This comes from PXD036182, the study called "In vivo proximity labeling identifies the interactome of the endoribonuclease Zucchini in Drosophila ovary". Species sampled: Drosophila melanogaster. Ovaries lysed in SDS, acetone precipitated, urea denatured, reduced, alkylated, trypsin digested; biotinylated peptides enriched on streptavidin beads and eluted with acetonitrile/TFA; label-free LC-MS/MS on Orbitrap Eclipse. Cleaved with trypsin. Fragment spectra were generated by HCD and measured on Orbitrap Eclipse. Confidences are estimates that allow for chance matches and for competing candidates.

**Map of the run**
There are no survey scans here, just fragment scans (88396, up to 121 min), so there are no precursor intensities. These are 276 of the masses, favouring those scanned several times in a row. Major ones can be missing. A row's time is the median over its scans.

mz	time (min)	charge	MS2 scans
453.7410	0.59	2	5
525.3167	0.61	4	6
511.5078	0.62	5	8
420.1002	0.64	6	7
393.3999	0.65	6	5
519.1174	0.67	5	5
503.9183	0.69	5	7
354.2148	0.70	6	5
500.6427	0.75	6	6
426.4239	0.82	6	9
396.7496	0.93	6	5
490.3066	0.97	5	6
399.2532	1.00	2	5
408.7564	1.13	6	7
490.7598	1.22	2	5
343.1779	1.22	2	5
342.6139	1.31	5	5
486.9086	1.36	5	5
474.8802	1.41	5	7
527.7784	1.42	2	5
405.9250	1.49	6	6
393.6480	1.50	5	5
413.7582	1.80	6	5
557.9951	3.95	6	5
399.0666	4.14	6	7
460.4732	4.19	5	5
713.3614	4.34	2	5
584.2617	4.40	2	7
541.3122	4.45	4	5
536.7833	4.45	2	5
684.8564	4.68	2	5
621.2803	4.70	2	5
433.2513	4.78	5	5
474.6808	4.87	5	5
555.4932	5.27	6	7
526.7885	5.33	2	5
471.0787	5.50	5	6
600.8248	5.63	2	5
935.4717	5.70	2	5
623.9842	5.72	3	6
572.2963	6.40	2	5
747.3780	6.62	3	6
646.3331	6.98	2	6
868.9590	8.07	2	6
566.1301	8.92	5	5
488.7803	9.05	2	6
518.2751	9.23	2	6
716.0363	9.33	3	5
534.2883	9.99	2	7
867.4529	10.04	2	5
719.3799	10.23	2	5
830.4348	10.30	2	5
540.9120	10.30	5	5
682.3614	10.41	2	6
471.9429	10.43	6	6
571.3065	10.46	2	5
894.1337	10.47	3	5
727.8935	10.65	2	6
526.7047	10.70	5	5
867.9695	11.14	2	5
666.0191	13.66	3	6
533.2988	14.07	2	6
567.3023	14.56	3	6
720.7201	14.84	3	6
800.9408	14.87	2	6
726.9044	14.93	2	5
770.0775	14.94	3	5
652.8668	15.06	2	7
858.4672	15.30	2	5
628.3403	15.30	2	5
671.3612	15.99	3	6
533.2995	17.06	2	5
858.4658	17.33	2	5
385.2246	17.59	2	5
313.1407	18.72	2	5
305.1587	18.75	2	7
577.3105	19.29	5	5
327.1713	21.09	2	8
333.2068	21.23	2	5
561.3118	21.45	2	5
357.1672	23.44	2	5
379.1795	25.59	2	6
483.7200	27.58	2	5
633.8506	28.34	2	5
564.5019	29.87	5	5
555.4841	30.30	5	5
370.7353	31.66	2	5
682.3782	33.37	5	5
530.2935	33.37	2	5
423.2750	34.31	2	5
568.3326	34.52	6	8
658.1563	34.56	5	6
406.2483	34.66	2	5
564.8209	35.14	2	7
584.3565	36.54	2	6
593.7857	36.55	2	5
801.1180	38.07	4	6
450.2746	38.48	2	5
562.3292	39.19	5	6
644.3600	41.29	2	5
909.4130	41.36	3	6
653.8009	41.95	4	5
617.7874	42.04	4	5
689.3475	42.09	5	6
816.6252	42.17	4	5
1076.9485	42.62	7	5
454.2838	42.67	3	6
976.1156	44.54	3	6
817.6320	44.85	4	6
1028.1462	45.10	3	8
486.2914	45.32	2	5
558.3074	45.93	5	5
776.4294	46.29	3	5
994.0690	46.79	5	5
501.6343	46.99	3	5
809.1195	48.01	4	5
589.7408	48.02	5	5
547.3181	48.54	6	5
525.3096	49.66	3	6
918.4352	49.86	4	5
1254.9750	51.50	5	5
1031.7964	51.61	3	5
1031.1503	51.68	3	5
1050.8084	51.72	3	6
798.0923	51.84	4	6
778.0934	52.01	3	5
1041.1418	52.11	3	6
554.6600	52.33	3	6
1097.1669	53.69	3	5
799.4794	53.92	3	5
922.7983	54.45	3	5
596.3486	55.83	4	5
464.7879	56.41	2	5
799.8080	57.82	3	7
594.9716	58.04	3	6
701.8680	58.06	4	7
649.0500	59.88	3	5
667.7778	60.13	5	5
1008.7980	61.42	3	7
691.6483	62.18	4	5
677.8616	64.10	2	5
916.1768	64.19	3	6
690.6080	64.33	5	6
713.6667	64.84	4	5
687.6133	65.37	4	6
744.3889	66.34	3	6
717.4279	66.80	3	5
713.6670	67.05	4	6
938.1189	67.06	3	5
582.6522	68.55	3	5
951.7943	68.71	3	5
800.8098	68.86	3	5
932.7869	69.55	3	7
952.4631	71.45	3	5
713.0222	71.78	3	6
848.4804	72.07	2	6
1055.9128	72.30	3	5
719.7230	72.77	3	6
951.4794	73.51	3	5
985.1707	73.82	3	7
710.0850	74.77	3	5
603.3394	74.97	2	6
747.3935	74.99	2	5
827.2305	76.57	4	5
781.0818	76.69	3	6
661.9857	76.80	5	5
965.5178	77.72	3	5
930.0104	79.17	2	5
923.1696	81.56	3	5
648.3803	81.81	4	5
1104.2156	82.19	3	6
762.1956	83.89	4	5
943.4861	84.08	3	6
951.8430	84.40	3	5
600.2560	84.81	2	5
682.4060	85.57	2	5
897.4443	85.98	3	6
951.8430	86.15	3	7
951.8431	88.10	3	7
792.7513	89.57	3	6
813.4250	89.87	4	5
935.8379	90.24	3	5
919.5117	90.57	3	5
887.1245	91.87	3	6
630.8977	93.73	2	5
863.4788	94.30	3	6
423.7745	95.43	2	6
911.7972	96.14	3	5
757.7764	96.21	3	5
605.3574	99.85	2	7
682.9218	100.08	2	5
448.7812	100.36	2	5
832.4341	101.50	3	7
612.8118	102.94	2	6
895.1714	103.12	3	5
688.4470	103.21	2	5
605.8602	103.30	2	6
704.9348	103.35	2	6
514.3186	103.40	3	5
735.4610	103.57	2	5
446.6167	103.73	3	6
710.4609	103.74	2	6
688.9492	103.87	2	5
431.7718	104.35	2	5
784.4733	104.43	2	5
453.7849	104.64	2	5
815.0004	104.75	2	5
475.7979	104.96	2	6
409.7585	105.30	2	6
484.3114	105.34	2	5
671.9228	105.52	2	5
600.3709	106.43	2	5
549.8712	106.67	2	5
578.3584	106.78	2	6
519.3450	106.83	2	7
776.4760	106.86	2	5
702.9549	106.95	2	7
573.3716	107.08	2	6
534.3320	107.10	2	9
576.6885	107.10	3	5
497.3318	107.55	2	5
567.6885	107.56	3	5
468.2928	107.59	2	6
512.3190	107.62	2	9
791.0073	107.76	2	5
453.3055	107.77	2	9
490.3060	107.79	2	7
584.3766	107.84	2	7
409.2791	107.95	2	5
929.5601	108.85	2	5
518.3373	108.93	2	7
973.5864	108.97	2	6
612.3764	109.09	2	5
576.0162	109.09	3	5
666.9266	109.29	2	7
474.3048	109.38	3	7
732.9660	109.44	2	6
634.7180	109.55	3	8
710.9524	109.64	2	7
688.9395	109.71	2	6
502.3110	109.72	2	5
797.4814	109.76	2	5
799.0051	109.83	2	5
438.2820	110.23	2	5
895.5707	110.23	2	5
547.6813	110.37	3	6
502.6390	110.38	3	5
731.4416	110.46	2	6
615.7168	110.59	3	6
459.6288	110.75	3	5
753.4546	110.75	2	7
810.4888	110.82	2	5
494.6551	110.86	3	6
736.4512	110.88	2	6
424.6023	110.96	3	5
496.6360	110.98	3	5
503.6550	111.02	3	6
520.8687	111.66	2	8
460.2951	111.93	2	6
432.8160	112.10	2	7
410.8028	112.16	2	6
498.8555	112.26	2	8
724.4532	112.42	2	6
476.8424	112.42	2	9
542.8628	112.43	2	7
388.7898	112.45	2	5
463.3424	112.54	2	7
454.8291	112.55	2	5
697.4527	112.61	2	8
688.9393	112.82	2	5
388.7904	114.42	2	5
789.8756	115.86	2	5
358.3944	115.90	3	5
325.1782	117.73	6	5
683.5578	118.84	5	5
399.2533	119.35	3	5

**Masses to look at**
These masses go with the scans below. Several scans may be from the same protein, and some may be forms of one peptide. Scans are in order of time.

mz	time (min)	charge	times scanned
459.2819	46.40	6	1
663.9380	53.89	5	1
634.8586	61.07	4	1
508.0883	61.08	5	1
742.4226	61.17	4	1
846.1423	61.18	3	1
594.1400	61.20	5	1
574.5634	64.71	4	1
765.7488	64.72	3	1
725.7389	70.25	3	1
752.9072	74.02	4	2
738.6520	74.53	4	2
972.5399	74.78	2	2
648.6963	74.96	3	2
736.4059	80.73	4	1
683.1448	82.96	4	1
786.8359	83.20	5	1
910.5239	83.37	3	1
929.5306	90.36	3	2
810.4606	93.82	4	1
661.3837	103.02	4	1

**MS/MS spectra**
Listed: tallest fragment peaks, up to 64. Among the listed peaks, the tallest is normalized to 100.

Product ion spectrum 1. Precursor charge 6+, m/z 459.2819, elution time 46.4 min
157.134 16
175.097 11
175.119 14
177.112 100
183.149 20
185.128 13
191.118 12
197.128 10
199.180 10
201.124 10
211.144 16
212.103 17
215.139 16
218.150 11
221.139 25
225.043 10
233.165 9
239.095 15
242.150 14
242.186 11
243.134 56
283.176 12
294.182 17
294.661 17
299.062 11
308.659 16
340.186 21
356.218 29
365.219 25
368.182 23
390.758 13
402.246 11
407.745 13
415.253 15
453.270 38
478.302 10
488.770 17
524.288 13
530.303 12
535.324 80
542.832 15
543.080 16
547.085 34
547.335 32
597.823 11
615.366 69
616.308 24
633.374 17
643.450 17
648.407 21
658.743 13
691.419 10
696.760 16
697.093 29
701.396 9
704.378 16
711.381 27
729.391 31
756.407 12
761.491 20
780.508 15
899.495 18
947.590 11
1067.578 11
Identified fragments:
218.150,y2
643.450,y6
780.508,y7
390.758,y7^2
658.743,y17^3
696.760,y18^3
243.134,b2
356.218,b3
453.270,b4
201.124,y2-NH3
215.139,a2
697.093,y18^3 13C
Plausible peptides:
#1 IEIPLPNEQARLEILKIHALKIAK	probable
Protein: LP16188p (Rpt4-RA, C1C3F8)

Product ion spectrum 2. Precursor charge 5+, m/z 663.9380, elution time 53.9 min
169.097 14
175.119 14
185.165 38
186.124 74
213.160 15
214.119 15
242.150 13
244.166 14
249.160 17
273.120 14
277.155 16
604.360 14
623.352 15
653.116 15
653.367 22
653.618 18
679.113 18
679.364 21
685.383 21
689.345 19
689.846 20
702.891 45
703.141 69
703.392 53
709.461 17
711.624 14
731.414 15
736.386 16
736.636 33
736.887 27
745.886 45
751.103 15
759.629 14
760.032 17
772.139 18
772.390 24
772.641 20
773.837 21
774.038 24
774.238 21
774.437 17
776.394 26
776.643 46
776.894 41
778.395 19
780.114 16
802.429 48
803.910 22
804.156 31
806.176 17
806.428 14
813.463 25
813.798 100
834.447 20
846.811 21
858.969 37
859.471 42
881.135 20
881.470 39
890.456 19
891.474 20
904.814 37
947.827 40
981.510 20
Identified fragments:
175.119,y1
604.360,y5
881.135,y22^3
904.814,y23^3
947.827,y24^3
981.510,y25^3
214.119,b2
186.124,a2
881.470,y22^3 13C
Plausible peptides:
#1 NVC(+57.02)TEAGLFAIRAEREYVIQEDFMKAVR	probable
Protein: LP16188p (Rpt4-RA, C1C3F8)

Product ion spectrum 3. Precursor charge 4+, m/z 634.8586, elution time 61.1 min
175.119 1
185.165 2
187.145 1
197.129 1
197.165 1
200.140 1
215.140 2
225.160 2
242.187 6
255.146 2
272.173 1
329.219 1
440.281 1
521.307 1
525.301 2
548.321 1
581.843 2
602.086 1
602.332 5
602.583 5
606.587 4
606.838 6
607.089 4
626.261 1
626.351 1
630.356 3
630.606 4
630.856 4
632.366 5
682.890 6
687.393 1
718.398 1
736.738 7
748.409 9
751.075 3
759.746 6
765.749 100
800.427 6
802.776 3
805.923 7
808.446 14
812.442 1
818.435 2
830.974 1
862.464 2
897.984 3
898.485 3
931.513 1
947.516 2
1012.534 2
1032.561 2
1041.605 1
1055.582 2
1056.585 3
Identified fragments:
175.119,y1
272.173,y2
548.321,y4
525.301,y8^2
581.843,y9^2
632.366,y10^2
682.890,y11^2
748.409,y12^2
805.923,y13^2
862.464,y14^2
897.984,y15^2
947.516,y16^2
736.738,y19^3
765.749,y20^3
808.446,y21^3
606.587,y21^4
242.187,b2
329.219,b3
1041.605,b10
521.307,b10^2
255.146,y2-NH3
687.393,y5-NH3
818.435,y6-NH3
931.513,y7-NH3
1032.561,y8-NH3
225.160,b2-NH3
630.356,precursor-H2O^4
630.606,precursor-NH3^4
187.145,internal TL-CO
197.129,internal TL-H2O
215.140,internal TL
606.838,y21^4 13C
607.089,y21^4 13C2
630.856,precursor-NH3^4 13C
898.485,y15^2 13C
Plausible peptides:
#1 LKSGTRVALDMTTLTIMRYLPR	confident
Protein: LP16188p (Rpt4-RA, C1C3F8)

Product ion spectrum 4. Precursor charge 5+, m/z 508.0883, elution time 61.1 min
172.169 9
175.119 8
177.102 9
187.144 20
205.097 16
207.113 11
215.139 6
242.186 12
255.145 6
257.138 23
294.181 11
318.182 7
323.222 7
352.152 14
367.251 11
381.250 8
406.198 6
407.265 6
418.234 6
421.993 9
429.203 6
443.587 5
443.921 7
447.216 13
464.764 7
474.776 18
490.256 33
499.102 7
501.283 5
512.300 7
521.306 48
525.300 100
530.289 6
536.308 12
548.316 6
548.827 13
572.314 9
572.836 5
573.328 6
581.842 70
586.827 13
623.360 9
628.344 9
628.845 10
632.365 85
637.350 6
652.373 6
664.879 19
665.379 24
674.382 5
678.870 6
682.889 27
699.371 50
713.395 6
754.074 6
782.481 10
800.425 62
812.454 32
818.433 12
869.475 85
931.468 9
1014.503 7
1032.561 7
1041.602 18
Same neutral mass as scan 3, at another charge and at about the same time. Recurring here: that scan's b10, b10^2, y1, y4, y8^2, y9^2, y10^2 and y11^2.
Identified fragments:
175.119,y1
548.316,y4
418.234,y6^2
474.776,y7^2
525.300,y8^2
581.842,y9^2
632.365,y10^2
682.889,y11^2
242.186,b2
1041.602,b10
521.306,b10^2
586.827,b11^2
637.350,b12^2
255.145,y2-NH3
818.433,y6-NH3
1032.561,y8-NH3
572.836,y9-H2O^2
573.328,y9-NH3^2
623.360,y10-H2O^2
674.382,y11-NH3^2
512.300,b10-H2O^2
628.344,b12-H2O^2
678.870,b13-H2O^2
187.144,internal TL-CO
215.139,internal TL
628.845,b12-H2O^2 13C
Plausible peptides:
#1 LKSGTRVALDMTTLTIMRYLPR	probable
Protein: LP16188p (Rpt4-RA, C1C3F8)
Probable second peptide in the scan: FGLYELFK, charge 2, m/z 508.78; its peaks: b2 205.097, y2 294.181, b3 318.182, y3 407.265, y4 536.308, y5 699.371, y6 812.454, y7 869.475

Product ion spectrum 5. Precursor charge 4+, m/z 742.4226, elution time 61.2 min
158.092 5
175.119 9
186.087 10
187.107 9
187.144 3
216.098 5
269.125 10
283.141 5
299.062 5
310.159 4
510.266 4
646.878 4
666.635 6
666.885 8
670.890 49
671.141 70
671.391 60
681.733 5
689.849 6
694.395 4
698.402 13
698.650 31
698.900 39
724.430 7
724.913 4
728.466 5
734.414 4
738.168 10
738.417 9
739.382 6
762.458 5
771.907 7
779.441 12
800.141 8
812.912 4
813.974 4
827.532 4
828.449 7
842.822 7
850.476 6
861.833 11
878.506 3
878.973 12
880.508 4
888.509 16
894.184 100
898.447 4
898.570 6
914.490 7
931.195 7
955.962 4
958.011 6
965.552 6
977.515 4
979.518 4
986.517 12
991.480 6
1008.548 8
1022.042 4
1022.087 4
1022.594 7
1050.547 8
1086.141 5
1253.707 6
Identified fragments:
175.119,y1
310.159,y5^2
888.509,y7
813.974,y14^2
965.552,y17^2
1022.087,y18^2
681.733,y18^3
1086.141,y19^2
724.430,y19^3
800.141,y21^3
842.822,y22^3
861.833,y23^3
894.184,y24^3
670.890,y24^4
158.092,y1-NH3
269.125,b3-H2O
738.168,precursor-NH3^4
283.141,internal QPG
510.266,internal PGQNL
671.141,y24^4 13C
671.391,y24^4 13C2
738.417,precursor-NH3^4 13C
1022.594,y18^2 13C
Plausible peptides:
#1 ASQPGQNLKLGFVAGVILRERLPAFER	probable
Protein: a variant or close relative of V-type proton ATPase subunit a (Vha100-1, Q8IML3)

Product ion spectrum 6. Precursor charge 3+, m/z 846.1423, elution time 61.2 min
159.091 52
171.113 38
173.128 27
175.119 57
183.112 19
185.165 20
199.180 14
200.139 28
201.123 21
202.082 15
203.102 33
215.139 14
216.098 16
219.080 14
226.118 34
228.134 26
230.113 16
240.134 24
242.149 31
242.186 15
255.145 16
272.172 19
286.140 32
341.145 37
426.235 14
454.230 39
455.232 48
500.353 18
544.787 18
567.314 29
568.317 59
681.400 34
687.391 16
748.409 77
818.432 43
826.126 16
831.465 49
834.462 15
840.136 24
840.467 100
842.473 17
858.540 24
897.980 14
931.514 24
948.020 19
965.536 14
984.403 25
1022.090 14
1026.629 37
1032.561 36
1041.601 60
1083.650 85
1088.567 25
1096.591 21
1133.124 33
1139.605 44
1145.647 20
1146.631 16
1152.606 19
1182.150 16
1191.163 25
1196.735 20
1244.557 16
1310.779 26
Same neutral mass as scan 4, at another charge and at about the same time. Recurring here: scan 4's b2, b10 and y1.
Identified fragments:
175.119,y1
272.172,y2
748.409,y12^2
897.980,y15^2
242.186,b2
1041.601,b10
1133.124,b20^2
255.145,y2-NH3
687.391,y5-NH3
818.432,y6-NH3
931.514,y7-NH3
1032.561,y8-NH3
1145.647,y9-NH3
1139.605,y20-NH3^2
842.473,b16-H2O^2
840.136,precursor-H2O^3
840.467,precursor-NH3^3
Plausible peptides:
#1 LKSGTRVALDMTTLTIMRYLPR	possible
Protein: LP16188p (Rpt4-RA, C1C3F8), if the peptide is right

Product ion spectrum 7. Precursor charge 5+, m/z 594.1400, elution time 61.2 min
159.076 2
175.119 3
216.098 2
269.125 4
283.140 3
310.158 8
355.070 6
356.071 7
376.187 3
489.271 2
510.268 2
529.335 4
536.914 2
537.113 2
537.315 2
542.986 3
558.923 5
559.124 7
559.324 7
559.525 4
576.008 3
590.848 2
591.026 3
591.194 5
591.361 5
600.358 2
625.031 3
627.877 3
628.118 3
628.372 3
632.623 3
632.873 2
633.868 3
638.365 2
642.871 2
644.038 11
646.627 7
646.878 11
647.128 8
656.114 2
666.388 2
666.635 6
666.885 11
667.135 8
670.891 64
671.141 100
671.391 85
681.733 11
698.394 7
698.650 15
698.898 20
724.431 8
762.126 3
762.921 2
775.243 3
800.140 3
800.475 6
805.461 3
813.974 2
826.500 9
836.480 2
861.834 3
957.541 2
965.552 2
Same neutral mass as scan 5, in a different charge state and at about the same time. The peaks in common include scan 5's y1, y14^2, y17^2, y18^3, y19^3, y21^3 and y23^3.
Identified fragments:
175.119,y1
813.974,y14^2
542.986,y14^3
576.008,y15^3
625.031,y16^3
965.552,y17^2
644.038,y17^3
681.733,y18^3
724.431,y19^3
762.126,y20^3
800.140,y21^3
861.834,y23^3
536.914,y24^5
159.076,b2
805.461,y14-NH3^2
269.125,b3-H2O
537.113,y24^5 13C
537.315,y24^5 13C2
800.475,y21^3 13C
Plausible peptides:
#1 ASQPGQNLKLGFVAGVILRERLPAFER	probable
Protein: a variant or close relative of V-type proton ATPase subunit a (Vha100-1, Q8IML3)

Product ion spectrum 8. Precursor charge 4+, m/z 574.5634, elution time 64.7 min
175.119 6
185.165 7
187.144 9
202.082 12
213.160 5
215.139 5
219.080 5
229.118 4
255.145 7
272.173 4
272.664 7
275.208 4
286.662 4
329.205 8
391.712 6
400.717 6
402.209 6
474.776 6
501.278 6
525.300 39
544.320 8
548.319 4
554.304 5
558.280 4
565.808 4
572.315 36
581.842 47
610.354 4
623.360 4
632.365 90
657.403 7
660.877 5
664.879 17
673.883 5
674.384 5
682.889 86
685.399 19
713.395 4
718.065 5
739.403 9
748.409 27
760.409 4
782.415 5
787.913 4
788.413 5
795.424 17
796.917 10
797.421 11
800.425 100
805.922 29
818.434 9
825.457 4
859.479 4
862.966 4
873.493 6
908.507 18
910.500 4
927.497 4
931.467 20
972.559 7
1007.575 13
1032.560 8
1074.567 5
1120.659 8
Relative to scan 4, this peptide measures about 241.18 Da lighter. The peaks in common include scan 4's y1, y4, y7^2, y8^2, y9^2, y10^2 and y11^2. Shifted by that mass, divided by the ion's charge: that scan's b10 to 800.425 (b8 here), b10^2 to 400.717 (b8^2 here).
Identified fragments:
175.119,y1
272.173,y2
548.319,y4
474.776,y7^2
525.300,y8^2
581.842,y9^2
632.365,y10^2
682.889,y11^2
748.409,y12^2
805.922,y13^2
402.209,b4
501.278,b5
572.315,b6
286.662,b6^2
685.399,b7
800.425,b8
400.717,b8^2
931.467,b9
255.145,y2-NH3
818.434,y6-NH3
1032.560,y8-NH3
623.360,y10-H2O^2
673.883,y11-H2O^2
739.403,y12-H2O^2
796.917,y13-H2O^2
554.304,b6-H2O
782.415,b8-H2O
391.712,b8-H2O^2
558.280,b11-H2O^2
544.320,a6
657.403,a7
187.144,internal TL-CO
215.139,internal TL
229.118,internal LD
674.384,y11-H2O^2 13C
797.421,y13-H2O^2 13C
Plausible peptides:
#1 SGTRVALDMTTLTIMRYLPR	confident
Protein: LP16188p (Rpt4-RA, C1C3F8)

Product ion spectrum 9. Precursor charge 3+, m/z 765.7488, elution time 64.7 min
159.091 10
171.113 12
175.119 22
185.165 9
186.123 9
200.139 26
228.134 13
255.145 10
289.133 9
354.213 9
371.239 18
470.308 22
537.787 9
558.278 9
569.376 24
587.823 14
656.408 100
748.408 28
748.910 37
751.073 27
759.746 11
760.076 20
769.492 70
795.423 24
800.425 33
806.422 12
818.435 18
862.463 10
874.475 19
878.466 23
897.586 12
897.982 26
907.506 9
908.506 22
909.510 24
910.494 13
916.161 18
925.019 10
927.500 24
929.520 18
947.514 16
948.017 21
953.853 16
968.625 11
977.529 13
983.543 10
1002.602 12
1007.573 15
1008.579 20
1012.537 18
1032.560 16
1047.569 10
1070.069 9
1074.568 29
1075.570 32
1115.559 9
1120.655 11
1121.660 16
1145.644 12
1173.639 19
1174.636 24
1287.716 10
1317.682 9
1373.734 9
Same neutral mass as scan 8, at another charge and at about the same time. Shared peaks include that scan's b8, y1 and y12^2.
Identified fragments:
175.119,y1
748.408,y12^2
862.463,y14^2
897.982,y15^2
947.514,y16^2
800.425,b8
1012.537,b18^2
255.145,y2-NH3
818.435,y6-NH3
1032.560,y8-NH3
1145.644,y9-NH3
1115.559,b11-H2O
558.278,b11-H2O^2
759.746,precursor-H2O^3
760.076,precursor-NH3^3
748.910,y12^2 13C
948.017,y16^2 13C
Plausible peptides:
#1 SGTRVALDMTTLTIMRYLPR	probable
Protein: LP16188p (Rpt4-RA, C1C3F8)

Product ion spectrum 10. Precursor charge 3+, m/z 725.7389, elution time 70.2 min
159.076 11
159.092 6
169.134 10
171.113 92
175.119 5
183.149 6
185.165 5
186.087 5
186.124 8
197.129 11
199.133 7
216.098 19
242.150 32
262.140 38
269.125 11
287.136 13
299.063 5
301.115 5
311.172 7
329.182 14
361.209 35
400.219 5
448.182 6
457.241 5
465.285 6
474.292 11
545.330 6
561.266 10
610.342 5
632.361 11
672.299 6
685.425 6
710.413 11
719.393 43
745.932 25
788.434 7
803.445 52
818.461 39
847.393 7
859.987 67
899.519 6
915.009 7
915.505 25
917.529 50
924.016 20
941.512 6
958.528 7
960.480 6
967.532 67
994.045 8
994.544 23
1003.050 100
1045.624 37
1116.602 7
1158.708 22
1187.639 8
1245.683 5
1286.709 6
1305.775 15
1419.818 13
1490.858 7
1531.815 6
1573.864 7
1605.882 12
Identified fragments:
262.140,y2
361.209,y3
474.292,y4
545.330,y5
632.361,y6
719.393,y7
818.461,y8
917.529,y9
1045.624,y10
1158.708,y11
1305.775,y12
1419.818,y13
710.413,y13^2
1490.858,y14
745.932,y14^2
1605.882,y15
803.445,y15^2
859.987,y16^2
924.016,y17^2
967.532,y18^2
1003.050,y19^2
171.113,b2
242.150,b3
329.182,b4
457.241,b5
899.519,y9-H2O
915.009,y17-H2O^2
915.505,y17-NH3^2
958.528,y18-H2O^2
994.045,y19-H2O^2
994.544,y19-NH3^2
311.172,b4-H2O
159.076,internal AS
186.087,internal AN
216.098,internal SQ
269.125,internal ASQ-H2O
287.136,internal ASQ
301.115,internal DAN
400.219,internal ASQL
448.182,internal DANF
Plausible peptides:
#1 AVASQLDANFLKVVSSAIVDK	confident
Protein: LP16188p (Rpt4-RA, C1C3F8)

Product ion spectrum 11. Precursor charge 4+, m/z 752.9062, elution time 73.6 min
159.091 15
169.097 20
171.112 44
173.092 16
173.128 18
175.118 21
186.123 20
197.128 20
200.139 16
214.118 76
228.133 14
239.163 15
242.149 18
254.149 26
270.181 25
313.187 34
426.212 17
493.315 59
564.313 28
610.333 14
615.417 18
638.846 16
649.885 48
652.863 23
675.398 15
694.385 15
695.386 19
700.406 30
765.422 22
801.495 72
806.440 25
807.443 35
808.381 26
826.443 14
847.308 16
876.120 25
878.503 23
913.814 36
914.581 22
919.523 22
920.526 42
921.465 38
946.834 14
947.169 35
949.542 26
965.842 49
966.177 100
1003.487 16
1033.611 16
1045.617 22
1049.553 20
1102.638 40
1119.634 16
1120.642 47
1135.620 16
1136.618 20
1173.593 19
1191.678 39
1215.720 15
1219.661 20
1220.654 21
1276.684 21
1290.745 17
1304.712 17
Identified fragments:
175.118,y1
1276.684,y23^2
946.834,y26^3
171.112,b2
242.149,b3
947.169,y26^3 13C
Plausible peptides:
#1 AVASQLDANFLKVVSSAIVDK(+57.02)YIGESAR	unlikely
#2 AVASQLDANFLK(+57.02)VVSSAIVDKYIGESAR	unlikely
Protein: LP16188p (Rpt4-RA, C1C3F8), if the peptide is right

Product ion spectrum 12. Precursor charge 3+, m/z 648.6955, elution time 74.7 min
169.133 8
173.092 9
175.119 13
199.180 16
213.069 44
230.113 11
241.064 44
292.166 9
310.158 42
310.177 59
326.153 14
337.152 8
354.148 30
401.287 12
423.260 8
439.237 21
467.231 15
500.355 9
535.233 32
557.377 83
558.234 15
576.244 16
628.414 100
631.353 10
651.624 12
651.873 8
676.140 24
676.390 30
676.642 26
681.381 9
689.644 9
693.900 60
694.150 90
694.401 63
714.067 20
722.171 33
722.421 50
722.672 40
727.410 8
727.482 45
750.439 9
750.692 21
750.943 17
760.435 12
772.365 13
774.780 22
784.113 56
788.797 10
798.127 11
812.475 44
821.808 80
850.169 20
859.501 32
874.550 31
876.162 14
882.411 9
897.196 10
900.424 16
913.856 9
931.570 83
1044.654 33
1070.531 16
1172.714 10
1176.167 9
Identified fragments:
175.119,y1
401.287,y3
500.355,y4
557.377,y5
628.414,y6
727.482,y7
874.550,y8
931.570,y9
1044.654,y10
1172.714,y11
173.092,b2
230.113,b3
576.244,b7
772.365,b9
900.424,b10
1070.531,b12
558.234,b7-H2O
882.411,b10-H2O
Plausible peptides:
#1 TAGASMGPVQLGFVAGVILR	confident
Protein: V-type proton ATPase subunit a (Vha100-1, Q8IML3)

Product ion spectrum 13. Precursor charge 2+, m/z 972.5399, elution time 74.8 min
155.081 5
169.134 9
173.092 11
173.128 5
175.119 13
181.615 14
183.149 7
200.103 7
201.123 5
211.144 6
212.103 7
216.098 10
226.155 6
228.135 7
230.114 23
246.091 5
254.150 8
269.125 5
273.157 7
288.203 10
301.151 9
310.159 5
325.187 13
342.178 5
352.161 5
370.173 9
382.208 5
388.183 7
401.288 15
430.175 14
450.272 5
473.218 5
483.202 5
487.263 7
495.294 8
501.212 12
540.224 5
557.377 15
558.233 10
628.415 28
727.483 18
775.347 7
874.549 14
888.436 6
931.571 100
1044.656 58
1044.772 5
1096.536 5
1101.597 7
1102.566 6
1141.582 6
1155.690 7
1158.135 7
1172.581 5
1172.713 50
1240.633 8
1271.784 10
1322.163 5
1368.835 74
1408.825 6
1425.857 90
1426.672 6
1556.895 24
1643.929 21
The same neutral mass as scan 12, in a different charge state and at about the same time. The peaks in common include that scan's y3, y5, y6, y7, y8, y9, y10 and y11.
Identified fragments:
175.119,y1
288.203,y2
401.288,y3
557.377,y5
628.415,y6
727.483,y7
874.549,y8
931.571,y9
1044.656,y10
1172.713,y11
1271.784,y12
1368.835,y13
1425.857,y14
1556.895,y15
1643.929,y16
173.092,b2
230.114,b3
301.151,b4
388.183,b5
1155.690,y11-NH3
1408.825,y14-NH3
155.081,b2-H2O
212.103,b3-H2O
370.173,b5-H2O
501.212,b6-H2O
558.233,b7-H2O
273.157,a4
200.103,internal AGA
216.098,internal GAS
228.135,internal VQ
254.150,internal GPV
325.187,internal PVQ
382.208,internal GPVQ
495.294,internal PVQLG
Plausible peptides:
#1 TAGASMGPVQLGFVAGVILR	confident
Protein: V-type proton ATPase subunit a (Vha100-1, Q8IML3)

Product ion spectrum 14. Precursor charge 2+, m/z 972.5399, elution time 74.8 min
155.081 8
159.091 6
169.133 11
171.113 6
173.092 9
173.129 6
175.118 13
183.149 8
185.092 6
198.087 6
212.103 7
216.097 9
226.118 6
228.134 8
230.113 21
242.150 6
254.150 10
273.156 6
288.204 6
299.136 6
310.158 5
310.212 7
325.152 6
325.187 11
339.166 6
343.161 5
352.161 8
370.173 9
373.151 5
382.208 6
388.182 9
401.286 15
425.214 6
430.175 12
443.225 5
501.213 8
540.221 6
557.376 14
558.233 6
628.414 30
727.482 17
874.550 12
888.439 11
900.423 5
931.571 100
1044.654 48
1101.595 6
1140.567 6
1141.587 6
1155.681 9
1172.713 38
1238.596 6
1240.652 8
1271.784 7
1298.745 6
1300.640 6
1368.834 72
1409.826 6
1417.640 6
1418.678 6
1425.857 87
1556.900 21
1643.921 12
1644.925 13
The same precursor as scan 13 and at about the same time. The peaks in common include that scan's y9, y10, y11, y12, y13, y14, y15 and y16.
Identified fragments:
175.118,y1
288.204,y2
401.286,y3
557.376,y5
628.414,y6
727.482,y7
874.550,y8
931.571,y9
1044.654,y10
1172.713,y11
1271.784,y12
1368.834,y13
1425.857,y14
1556.900,y15
1643.921,y16
173.092,b2
230.113,b3
388.182,b5
900.423,b10
1155.681,y11-NH3
155.081,b2-H2O
212.103,b3-H2O
370.173,b5-H2O
501.213,b6-H2O
558.233,b7-H2O
171.113,internal LG
198.087,internal GAS-H2O
216.097,internal GAS
228.134,internal VQ
242.150,internal QL
254.150,internal GPV
325.187,internal PVQ
373.151,internal SMGP
382.208,internal GPVQ
1644.925,y16 13C
Plausible peptides:
#1 TAGASMGPVQLGFVAGVILR	confident
Protein: V-type proton ATPase subunit a (Vha100-1, Q8IML3)

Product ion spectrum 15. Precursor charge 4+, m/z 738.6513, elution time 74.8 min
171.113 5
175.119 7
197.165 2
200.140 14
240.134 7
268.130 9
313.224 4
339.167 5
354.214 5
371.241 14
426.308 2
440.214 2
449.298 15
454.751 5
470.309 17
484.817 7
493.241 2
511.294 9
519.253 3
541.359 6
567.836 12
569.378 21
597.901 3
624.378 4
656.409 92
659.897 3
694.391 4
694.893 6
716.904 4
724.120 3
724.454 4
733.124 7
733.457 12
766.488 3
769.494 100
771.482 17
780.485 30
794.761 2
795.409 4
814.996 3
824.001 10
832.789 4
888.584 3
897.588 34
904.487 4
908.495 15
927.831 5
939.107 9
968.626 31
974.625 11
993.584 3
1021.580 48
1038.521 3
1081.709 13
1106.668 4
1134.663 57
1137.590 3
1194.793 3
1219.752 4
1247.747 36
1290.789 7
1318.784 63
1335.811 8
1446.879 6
Compared with scan 10, this peptide measures about 776.38 Da heavier. The peaks in common include that scan's b2. Moved by the same mass: scan 10's y2 to 1038.521 (y9 here), y3 to 1137.590 (y10 here).
Identified fragments:
175.119,y1
519.253,y5
1038.521,y9
1137.590,y10
794.761,y22^3
927.831,y26^3
171.113,b2
440.214,b5-NH3
Plausible peptides:
#1 AVASQLDANFLKVVSSAIVDKYIGESAR	probable
Protein: LP16188p (Rpt4-RA, C1C3F8)

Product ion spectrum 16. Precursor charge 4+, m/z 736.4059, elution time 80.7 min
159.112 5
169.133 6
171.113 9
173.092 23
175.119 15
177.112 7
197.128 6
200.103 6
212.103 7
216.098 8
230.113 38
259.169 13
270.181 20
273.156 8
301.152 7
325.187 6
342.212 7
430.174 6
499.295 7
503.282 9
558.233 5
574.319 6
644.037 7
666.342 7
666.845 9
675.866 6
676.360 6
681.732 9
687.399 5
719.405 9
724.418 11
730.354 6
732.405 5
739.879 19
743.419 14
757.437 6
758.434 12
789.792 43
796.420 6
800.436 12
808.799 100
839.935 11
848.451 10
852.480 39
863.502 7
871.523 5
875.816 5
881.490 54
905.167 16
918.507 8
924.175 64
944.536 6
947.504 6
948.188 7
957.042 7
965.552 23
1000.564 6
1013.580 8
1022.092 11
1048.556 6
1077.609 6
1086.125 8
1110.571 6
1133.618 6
Relative to scan 13, the neutral mass is about 998.53 Da heavier. The peaks in common include that scan's b2, b3, b4 and y1.
Identified fragments:
175.119,y1
732.405,y6
863.502,y15^2
965.552,y17^2
644.037,y17^3
1022.092,y18^2
681.732,y18^3
1086.125,y19^2
724.418,y19^3
757.437,y20^3
789.792,y21^3
808.799,y22^3
852.480,y23^3
881.490,y24^3
905.167,y25^3
924.175,y26^3
173.092,b2
230.113,b3
301.152,b4
957.042,y17-NH3^2
1013.580,y18-NH3^2
1077.609,y19-NH3^2
212.103,b3-H2O
558.233,b7-H2O
273.156,a4
169.133,internal PV-CO
171.113,internal LG
197.128,internal PV
200.103,internal AGA
216.098,internal GAS
270.181,internal GVI
325.187,internal PVQ
Plausible peptides:
#1 TAGASMGPVQLGFVAGVILRERLPAFER	probable
Protein: V-type proton ATPase subunit a (Vha100-1, Q8IML3)

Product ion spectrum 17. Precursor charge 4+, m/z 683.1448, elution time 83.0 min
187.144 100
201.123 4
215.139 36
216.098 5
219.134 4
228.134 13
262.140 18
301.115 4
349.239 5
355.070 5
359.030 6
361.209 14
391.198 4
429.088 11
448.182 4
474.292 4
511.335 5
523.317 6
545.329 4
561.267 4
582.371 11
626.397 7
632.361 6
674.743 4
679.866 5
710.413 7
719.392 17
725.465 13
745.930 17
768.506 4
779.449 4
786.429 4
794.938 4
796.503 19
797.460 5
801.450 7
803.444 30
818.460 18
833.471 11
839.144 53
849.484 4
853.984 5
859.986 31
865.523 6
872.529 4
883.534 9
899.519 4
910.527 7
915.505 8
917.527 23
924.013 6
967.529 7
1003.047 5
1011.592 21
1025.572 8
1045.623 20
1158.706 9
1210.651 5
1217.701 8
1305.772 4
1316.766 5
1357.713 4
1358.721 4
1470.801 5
Compared with scan 10, the neutral mass is about 554.36 Da heavier. Recurring here: scan 10's y12, y13^2, y14^2, y15^2, y16^2, y17^2, y18^2 and y19^2. Shifted by that mass: scan 10's b2 to 725.465 (b7 here), b3 to 796.503 (b8 here), b4 to 883.534 (b9 here), b5 to 1011.592 (b10 here).
Identified fragments:
262.140,y2
361.209,y3
474.292,y4
545.329,y5
632.361,y6
719.392,y7
818.460,y8
917.527,y9
1045.623,y10
523.317,y10^2
1158.706,y11
1305.772,y12
710.413,y13^2
745.930,y14^2
803.444,y15^2
859.986,y16^2
924.013,y17^2
967.529,y18^2
1003.047,y19^2
801.450,y23^3
839.144,y24^3
215.139,b2
626.397,b6
725.465,b7
796.503,b8
883.534,b9
1011.592,b10
786.429,b15^2
899.519,y9-H2O
794.938,y15-NH3^2
915.505,y17-NH3^2
865.523,b9-H2O
187.144,a2
768.506,a8
910.527,precursor^3
216.098,internal SQ
301.115,internal DAN
448.182,internal DANF
Plausible peptides:
#1 TLLARAVASQLDANFLKVVSSAIVDK	confident
Protein: LP16188p (Rpt4-RA, C1C3F8)

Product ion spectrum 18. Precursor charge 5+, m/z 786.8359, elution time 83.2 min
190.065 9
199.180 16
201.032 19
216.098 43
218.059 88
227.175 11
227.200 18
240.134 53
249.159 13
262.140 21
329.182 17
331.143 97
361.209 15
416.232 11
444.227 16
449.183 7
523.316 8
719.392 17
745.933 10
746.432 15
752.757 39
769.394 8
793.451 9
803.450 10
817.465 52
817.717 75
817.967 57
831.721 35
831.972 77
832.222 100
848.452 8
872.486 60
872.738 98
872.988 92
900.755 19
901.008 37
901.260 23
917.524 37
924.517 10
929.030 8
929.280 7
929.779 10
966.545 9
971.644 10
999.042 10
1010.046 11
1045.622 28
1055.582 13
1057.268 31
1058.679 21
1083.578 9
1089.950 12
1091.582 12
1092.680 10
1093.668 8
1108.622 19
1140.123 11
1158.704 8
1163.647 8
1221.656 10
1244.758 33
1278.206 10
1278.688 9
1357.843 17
Compared with scan 17, this peptide measures about 1200.59 Da heavier. Shared peaks include scan 17's y3, y7, y9, y10, y10^2, y11, y14^2 and y15^2.
Identified fragments:
262.140,y2
361.209,y3
719.392,y7
917.524,y9
1045.622,y10
523.316,y10^2
1158.704,y11
745.933,y14^2
803.450,y15^2
1057.268,y31^3
1108.622,y33^3
218.059,b2
331.143,b3
444.227,b4
999.042,b20^2
190.065,a2
416.232,a4
216.098,internal GTG
329.182,internal SQL
746.432,y14^2 13C
Plausible peptides:
#1 GC(+57.02)LLYGPPGTGKTLLARAVASQLDANFLKVVSSAIVDK	probable
Protein: LP16188p (Rpt4-RA, C1C3F8)

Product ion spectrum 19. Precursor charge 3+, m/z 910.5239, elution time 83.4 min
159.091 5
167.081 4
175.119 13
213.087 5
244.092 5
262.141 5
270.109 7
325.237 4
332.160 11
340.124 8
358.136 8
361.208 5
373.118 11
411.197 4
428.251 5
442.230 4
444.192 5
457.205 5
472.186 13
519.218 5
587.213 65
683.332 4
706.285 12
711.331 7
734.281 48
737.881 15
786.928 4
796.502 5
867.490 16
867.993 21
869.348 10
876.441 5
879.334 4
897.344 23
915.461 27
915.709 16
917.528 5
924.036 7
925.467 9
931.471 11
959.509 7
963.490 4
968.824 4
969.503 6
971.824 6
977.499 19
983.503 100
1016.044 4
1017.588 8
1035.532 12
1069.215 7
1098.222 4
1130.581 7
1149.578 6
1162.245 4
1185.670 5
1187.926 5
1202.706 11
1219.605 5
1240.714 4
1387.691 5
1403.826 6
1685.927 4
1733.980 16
The same neutral mass as scan 17, in a different charge state and at about the same time. Recurring here: scan 17's b8, y2, y3 and y9.
Identified fragments:
262.141,y2
361.208,y3
917.528,y9
796.502,b8
Plausible peptides:
#1 TLLARAVASQLDANFLKVVSSAIVDK	possible
Protein: LP16188p (Rpt4-RA, C1C3F8), if the peptide is right
Probable second peptide in the scan: ENNVQISVLPYASIGIEISKIVSTR, charge 3, m/z 910.84; its peaks: y1 175.119, b2 244.092, b3 358.136, b4 457.205, y11 1202.706, y16 1733.980

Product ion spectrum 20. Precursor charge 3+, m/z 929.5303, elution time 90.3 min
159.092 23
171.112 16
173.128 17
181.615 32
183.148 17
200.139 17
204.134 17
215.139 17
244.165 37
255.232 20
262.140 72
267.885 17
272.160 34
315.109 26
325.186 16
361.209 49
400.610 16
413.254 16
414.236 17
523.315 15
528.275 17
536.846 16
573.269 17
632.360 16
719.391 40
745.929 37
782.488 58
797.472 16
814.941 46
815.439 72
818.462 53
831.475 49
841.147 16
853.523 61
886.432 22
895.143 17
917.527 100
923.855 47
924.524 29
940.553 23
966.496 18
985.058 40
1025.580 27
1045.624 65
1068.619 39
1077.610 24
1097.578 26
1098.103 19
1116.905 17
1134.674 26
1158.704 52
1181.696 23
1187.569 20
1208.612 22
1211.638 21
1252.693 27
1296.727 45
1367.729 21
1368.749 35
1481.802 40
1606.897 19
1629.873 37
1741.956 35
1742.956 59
Identified fragments: nothing assigned
Plausible peptides: no reliable match

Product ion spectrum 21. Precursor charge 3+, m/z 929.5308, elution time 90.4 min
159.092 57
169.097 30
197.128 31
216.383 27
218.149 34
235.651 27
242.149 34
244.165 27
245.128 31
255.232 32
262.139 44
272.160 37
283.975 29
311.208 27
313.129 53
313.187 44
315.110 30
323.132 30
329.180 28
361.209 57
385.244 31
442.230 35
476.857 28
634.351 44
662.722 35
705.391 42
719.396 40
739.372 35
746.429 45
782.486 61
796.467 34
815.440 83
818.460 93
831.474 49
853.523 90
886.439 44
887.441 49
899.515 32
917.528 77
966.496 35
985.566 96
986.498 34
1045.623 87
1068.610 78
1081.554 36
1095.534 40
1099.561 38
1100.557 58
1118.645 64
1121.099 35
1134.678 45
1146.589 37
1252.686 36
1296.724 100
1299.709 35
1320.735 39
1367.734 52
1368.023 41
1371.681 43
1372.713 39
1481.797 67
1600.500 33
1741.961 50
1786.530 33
Identified fragments:
262.139,y2
361.209,y3
719.396,y7
818.460,y8
917.528,y9
1045.623,y10
272.160,b2
385.244,b3
782.486,b7
853.523,b8
1068.610,b10
1296.724,b12
1481.797,b14
1741.961,b16
1320.735,b25^2
899.515,y9-H2O
244.165,a2
242.149,internal AVA
329.180,internal SQL
Plausible peptides:
#1 (+57.02)-TLLARAVASQLDANFLKVVSSAIVDK	possible
Protein: LP16188p (Rpt4-RA, C1C3F8), if the peptide is right

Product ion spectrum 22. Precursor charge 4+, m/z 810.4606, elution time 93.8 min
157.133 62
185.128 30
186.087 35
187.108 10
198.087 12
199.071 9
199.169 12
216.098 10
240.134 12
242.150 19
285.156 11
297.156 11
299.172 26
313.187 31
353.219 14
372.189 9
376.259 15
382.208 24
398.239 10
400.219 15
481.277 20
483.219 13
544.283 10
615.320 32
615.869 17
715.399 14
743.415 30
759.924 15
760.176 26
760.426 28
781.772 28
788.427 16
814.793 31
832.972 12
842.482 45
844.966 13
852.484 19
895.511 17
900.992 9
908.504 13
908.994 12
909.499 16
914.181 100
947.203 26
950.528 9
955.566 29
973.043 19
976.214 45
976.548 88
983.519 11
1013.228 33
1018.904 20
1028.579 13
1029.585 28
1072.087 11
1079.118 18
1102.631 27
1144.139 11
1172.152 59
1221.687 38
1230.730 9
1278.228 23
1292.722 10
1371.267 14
Identified fragments:
544.283,y5
615.320,y6
743.415,y7
842.482,y8
955.566,y9
1102.631,y10
1230.730,y11
615.869,y11^2
788.427,y14^2
844.966,y15^2
908.994,y16^2
973.043,y17^2
1029.585,y18^2
1079.118,y19^2
1172.152,y21^2
781.772,y21^3
1221.687,y22^2
814.793,y22^3
1278.228,y23^2
852.484,y23^3
914.181,y25^3
947.203,y26^3
976.214,y27^3
1018.904,y28^3
185.128,b2
313.187,b3
400.219,b4
382.208,b4-H2O
481.277,b5-H2O
157.133,a2
186.087,internal GQ
187.108,internal SV
198.087,internal QS-H2O
216.098,internal QS
242.150,internal LQ
285.156,internal VGQ
299.172,internal GQI
372.189,internal QSVG
398.239,internal VGQI
909.499,y16^2 13C
976.548,y27^3 13C
Plausible peptides:
#1 ALQSVGQIVGEVLKQLTEDKFIVKATNGPR	confident
Protein: LP16188p (Rpt4-RA, C1C3F8)

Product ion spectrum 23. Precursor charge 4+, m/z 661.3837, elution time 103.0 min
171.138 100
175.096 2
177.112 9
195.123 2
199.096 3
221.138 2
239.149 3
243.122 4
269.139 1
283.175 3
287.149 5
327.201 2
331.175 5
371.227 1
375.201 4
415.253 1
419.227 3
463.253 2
Identified fragments: nothing assigned
Plausible peptides:
#1 ALQSVGQIVGEVLKQLTEDKFIVK	possible
Protein: LP16188p (Rpt4-RA, C1C3F8), if the peptide is right

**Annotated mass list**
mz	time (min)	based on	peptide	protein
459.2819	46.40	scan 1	IEIPLPNEQARLEILKIHALKIAK	Rpt4-RA
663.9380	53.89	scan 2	NVC(+57.02)TEAGLFAIRAEREYVIQEDFMKAVR	Rpt4-RA
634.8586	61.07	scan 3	LKSGTRVALDMTTLTIMRYLPR	Rpt4-RA
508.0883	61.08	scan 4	LKSGTRVALDMTTLTIMRYLPR	Rpt4-RA
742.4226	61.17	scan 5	ASQPGQNLKLGFVAGVILRERLPAFER	a variant or close relative of Vha100-1
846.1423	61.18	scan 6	LKSGTRVALDMTTLTIMRYLPR (uncertain)	Rpt4-RA, if the peptide is right
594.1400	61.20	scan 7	ASQPGQNLKLGFVAGVILRERLPAFER	a variant or close relative of Vha100-1
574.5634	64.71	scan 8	SGTRVALDMTTLTIMRYLPR	Rpt4-RA
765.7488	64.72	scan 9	SGTRVALDMTTLTIMRYLPR	Rpt4-RA
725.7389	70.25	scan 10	AVASQLDANFLKVVSSAIVDK	Rpt4-RA
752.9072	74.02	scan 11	AVASQLDANFLKVVSSAIVDK(+57.02)YIGESAR (only a guess)	Rpt4-RA, if the peptide is right
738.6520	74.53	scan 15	AVASQLDANFLKVVSSAIVDKYIGESAR	Rpt4-RA
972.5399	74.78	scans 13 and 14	TAGASMGPVQLGFVAGVILR	Vha100-1
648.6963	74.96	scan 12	TAGASMGPVQLGFVAGVILR	Vha100-1
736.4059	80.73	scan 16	TAGASMGPVQLGFVAGVILRERLPAFER	Vha100-1
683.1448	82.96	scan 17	TLLARAVASQLDANFLKVVSSAIVDK	Rpt4-RA
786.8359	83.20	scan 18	GC(+57.02)LLYGPPGTGKTLLARAVASQLDANFLKVVSSAIVDK	Rpt4-RA
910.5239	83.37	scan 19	TLLARAVASQLDANFLKVVSSAIVDK (uncertain)	Rpt4-RA, if the peptide is right
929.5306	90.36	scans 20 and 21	(+57.02)-TLLARAVASQLDANFLKVVSSAIVDK (only a guess)	Rpt4-RA, if the peptide is right
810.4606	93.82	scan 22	ALQSVGQIVGEVLKQLTEDKFIVKATNGPR	Rpt4-RA
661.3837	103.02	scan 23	ALQSVGQIVGEVLKQLTEDKFIVK (uncertain)	Rpt4-RA, if the peptide is right

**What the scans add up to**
- Scans 1, 2, 3, 4, 8, 9, 10, 15, 17, 18 and 22: 9 peptides of LP16188p (Rpt4-RA, C1C3F8). These scans cover residues 66-95, 109-130, 186-230, 316-339 and 362-389 of its 406 residues. Scans 6, 11, 19, 21 and 23 may belong here too.
- Scans 5, 7, 12, 13, 14 and 16: 3 peptides of V-type proton ATPase subunit a (Vha100-1, Q8IML3) or of its close relatives.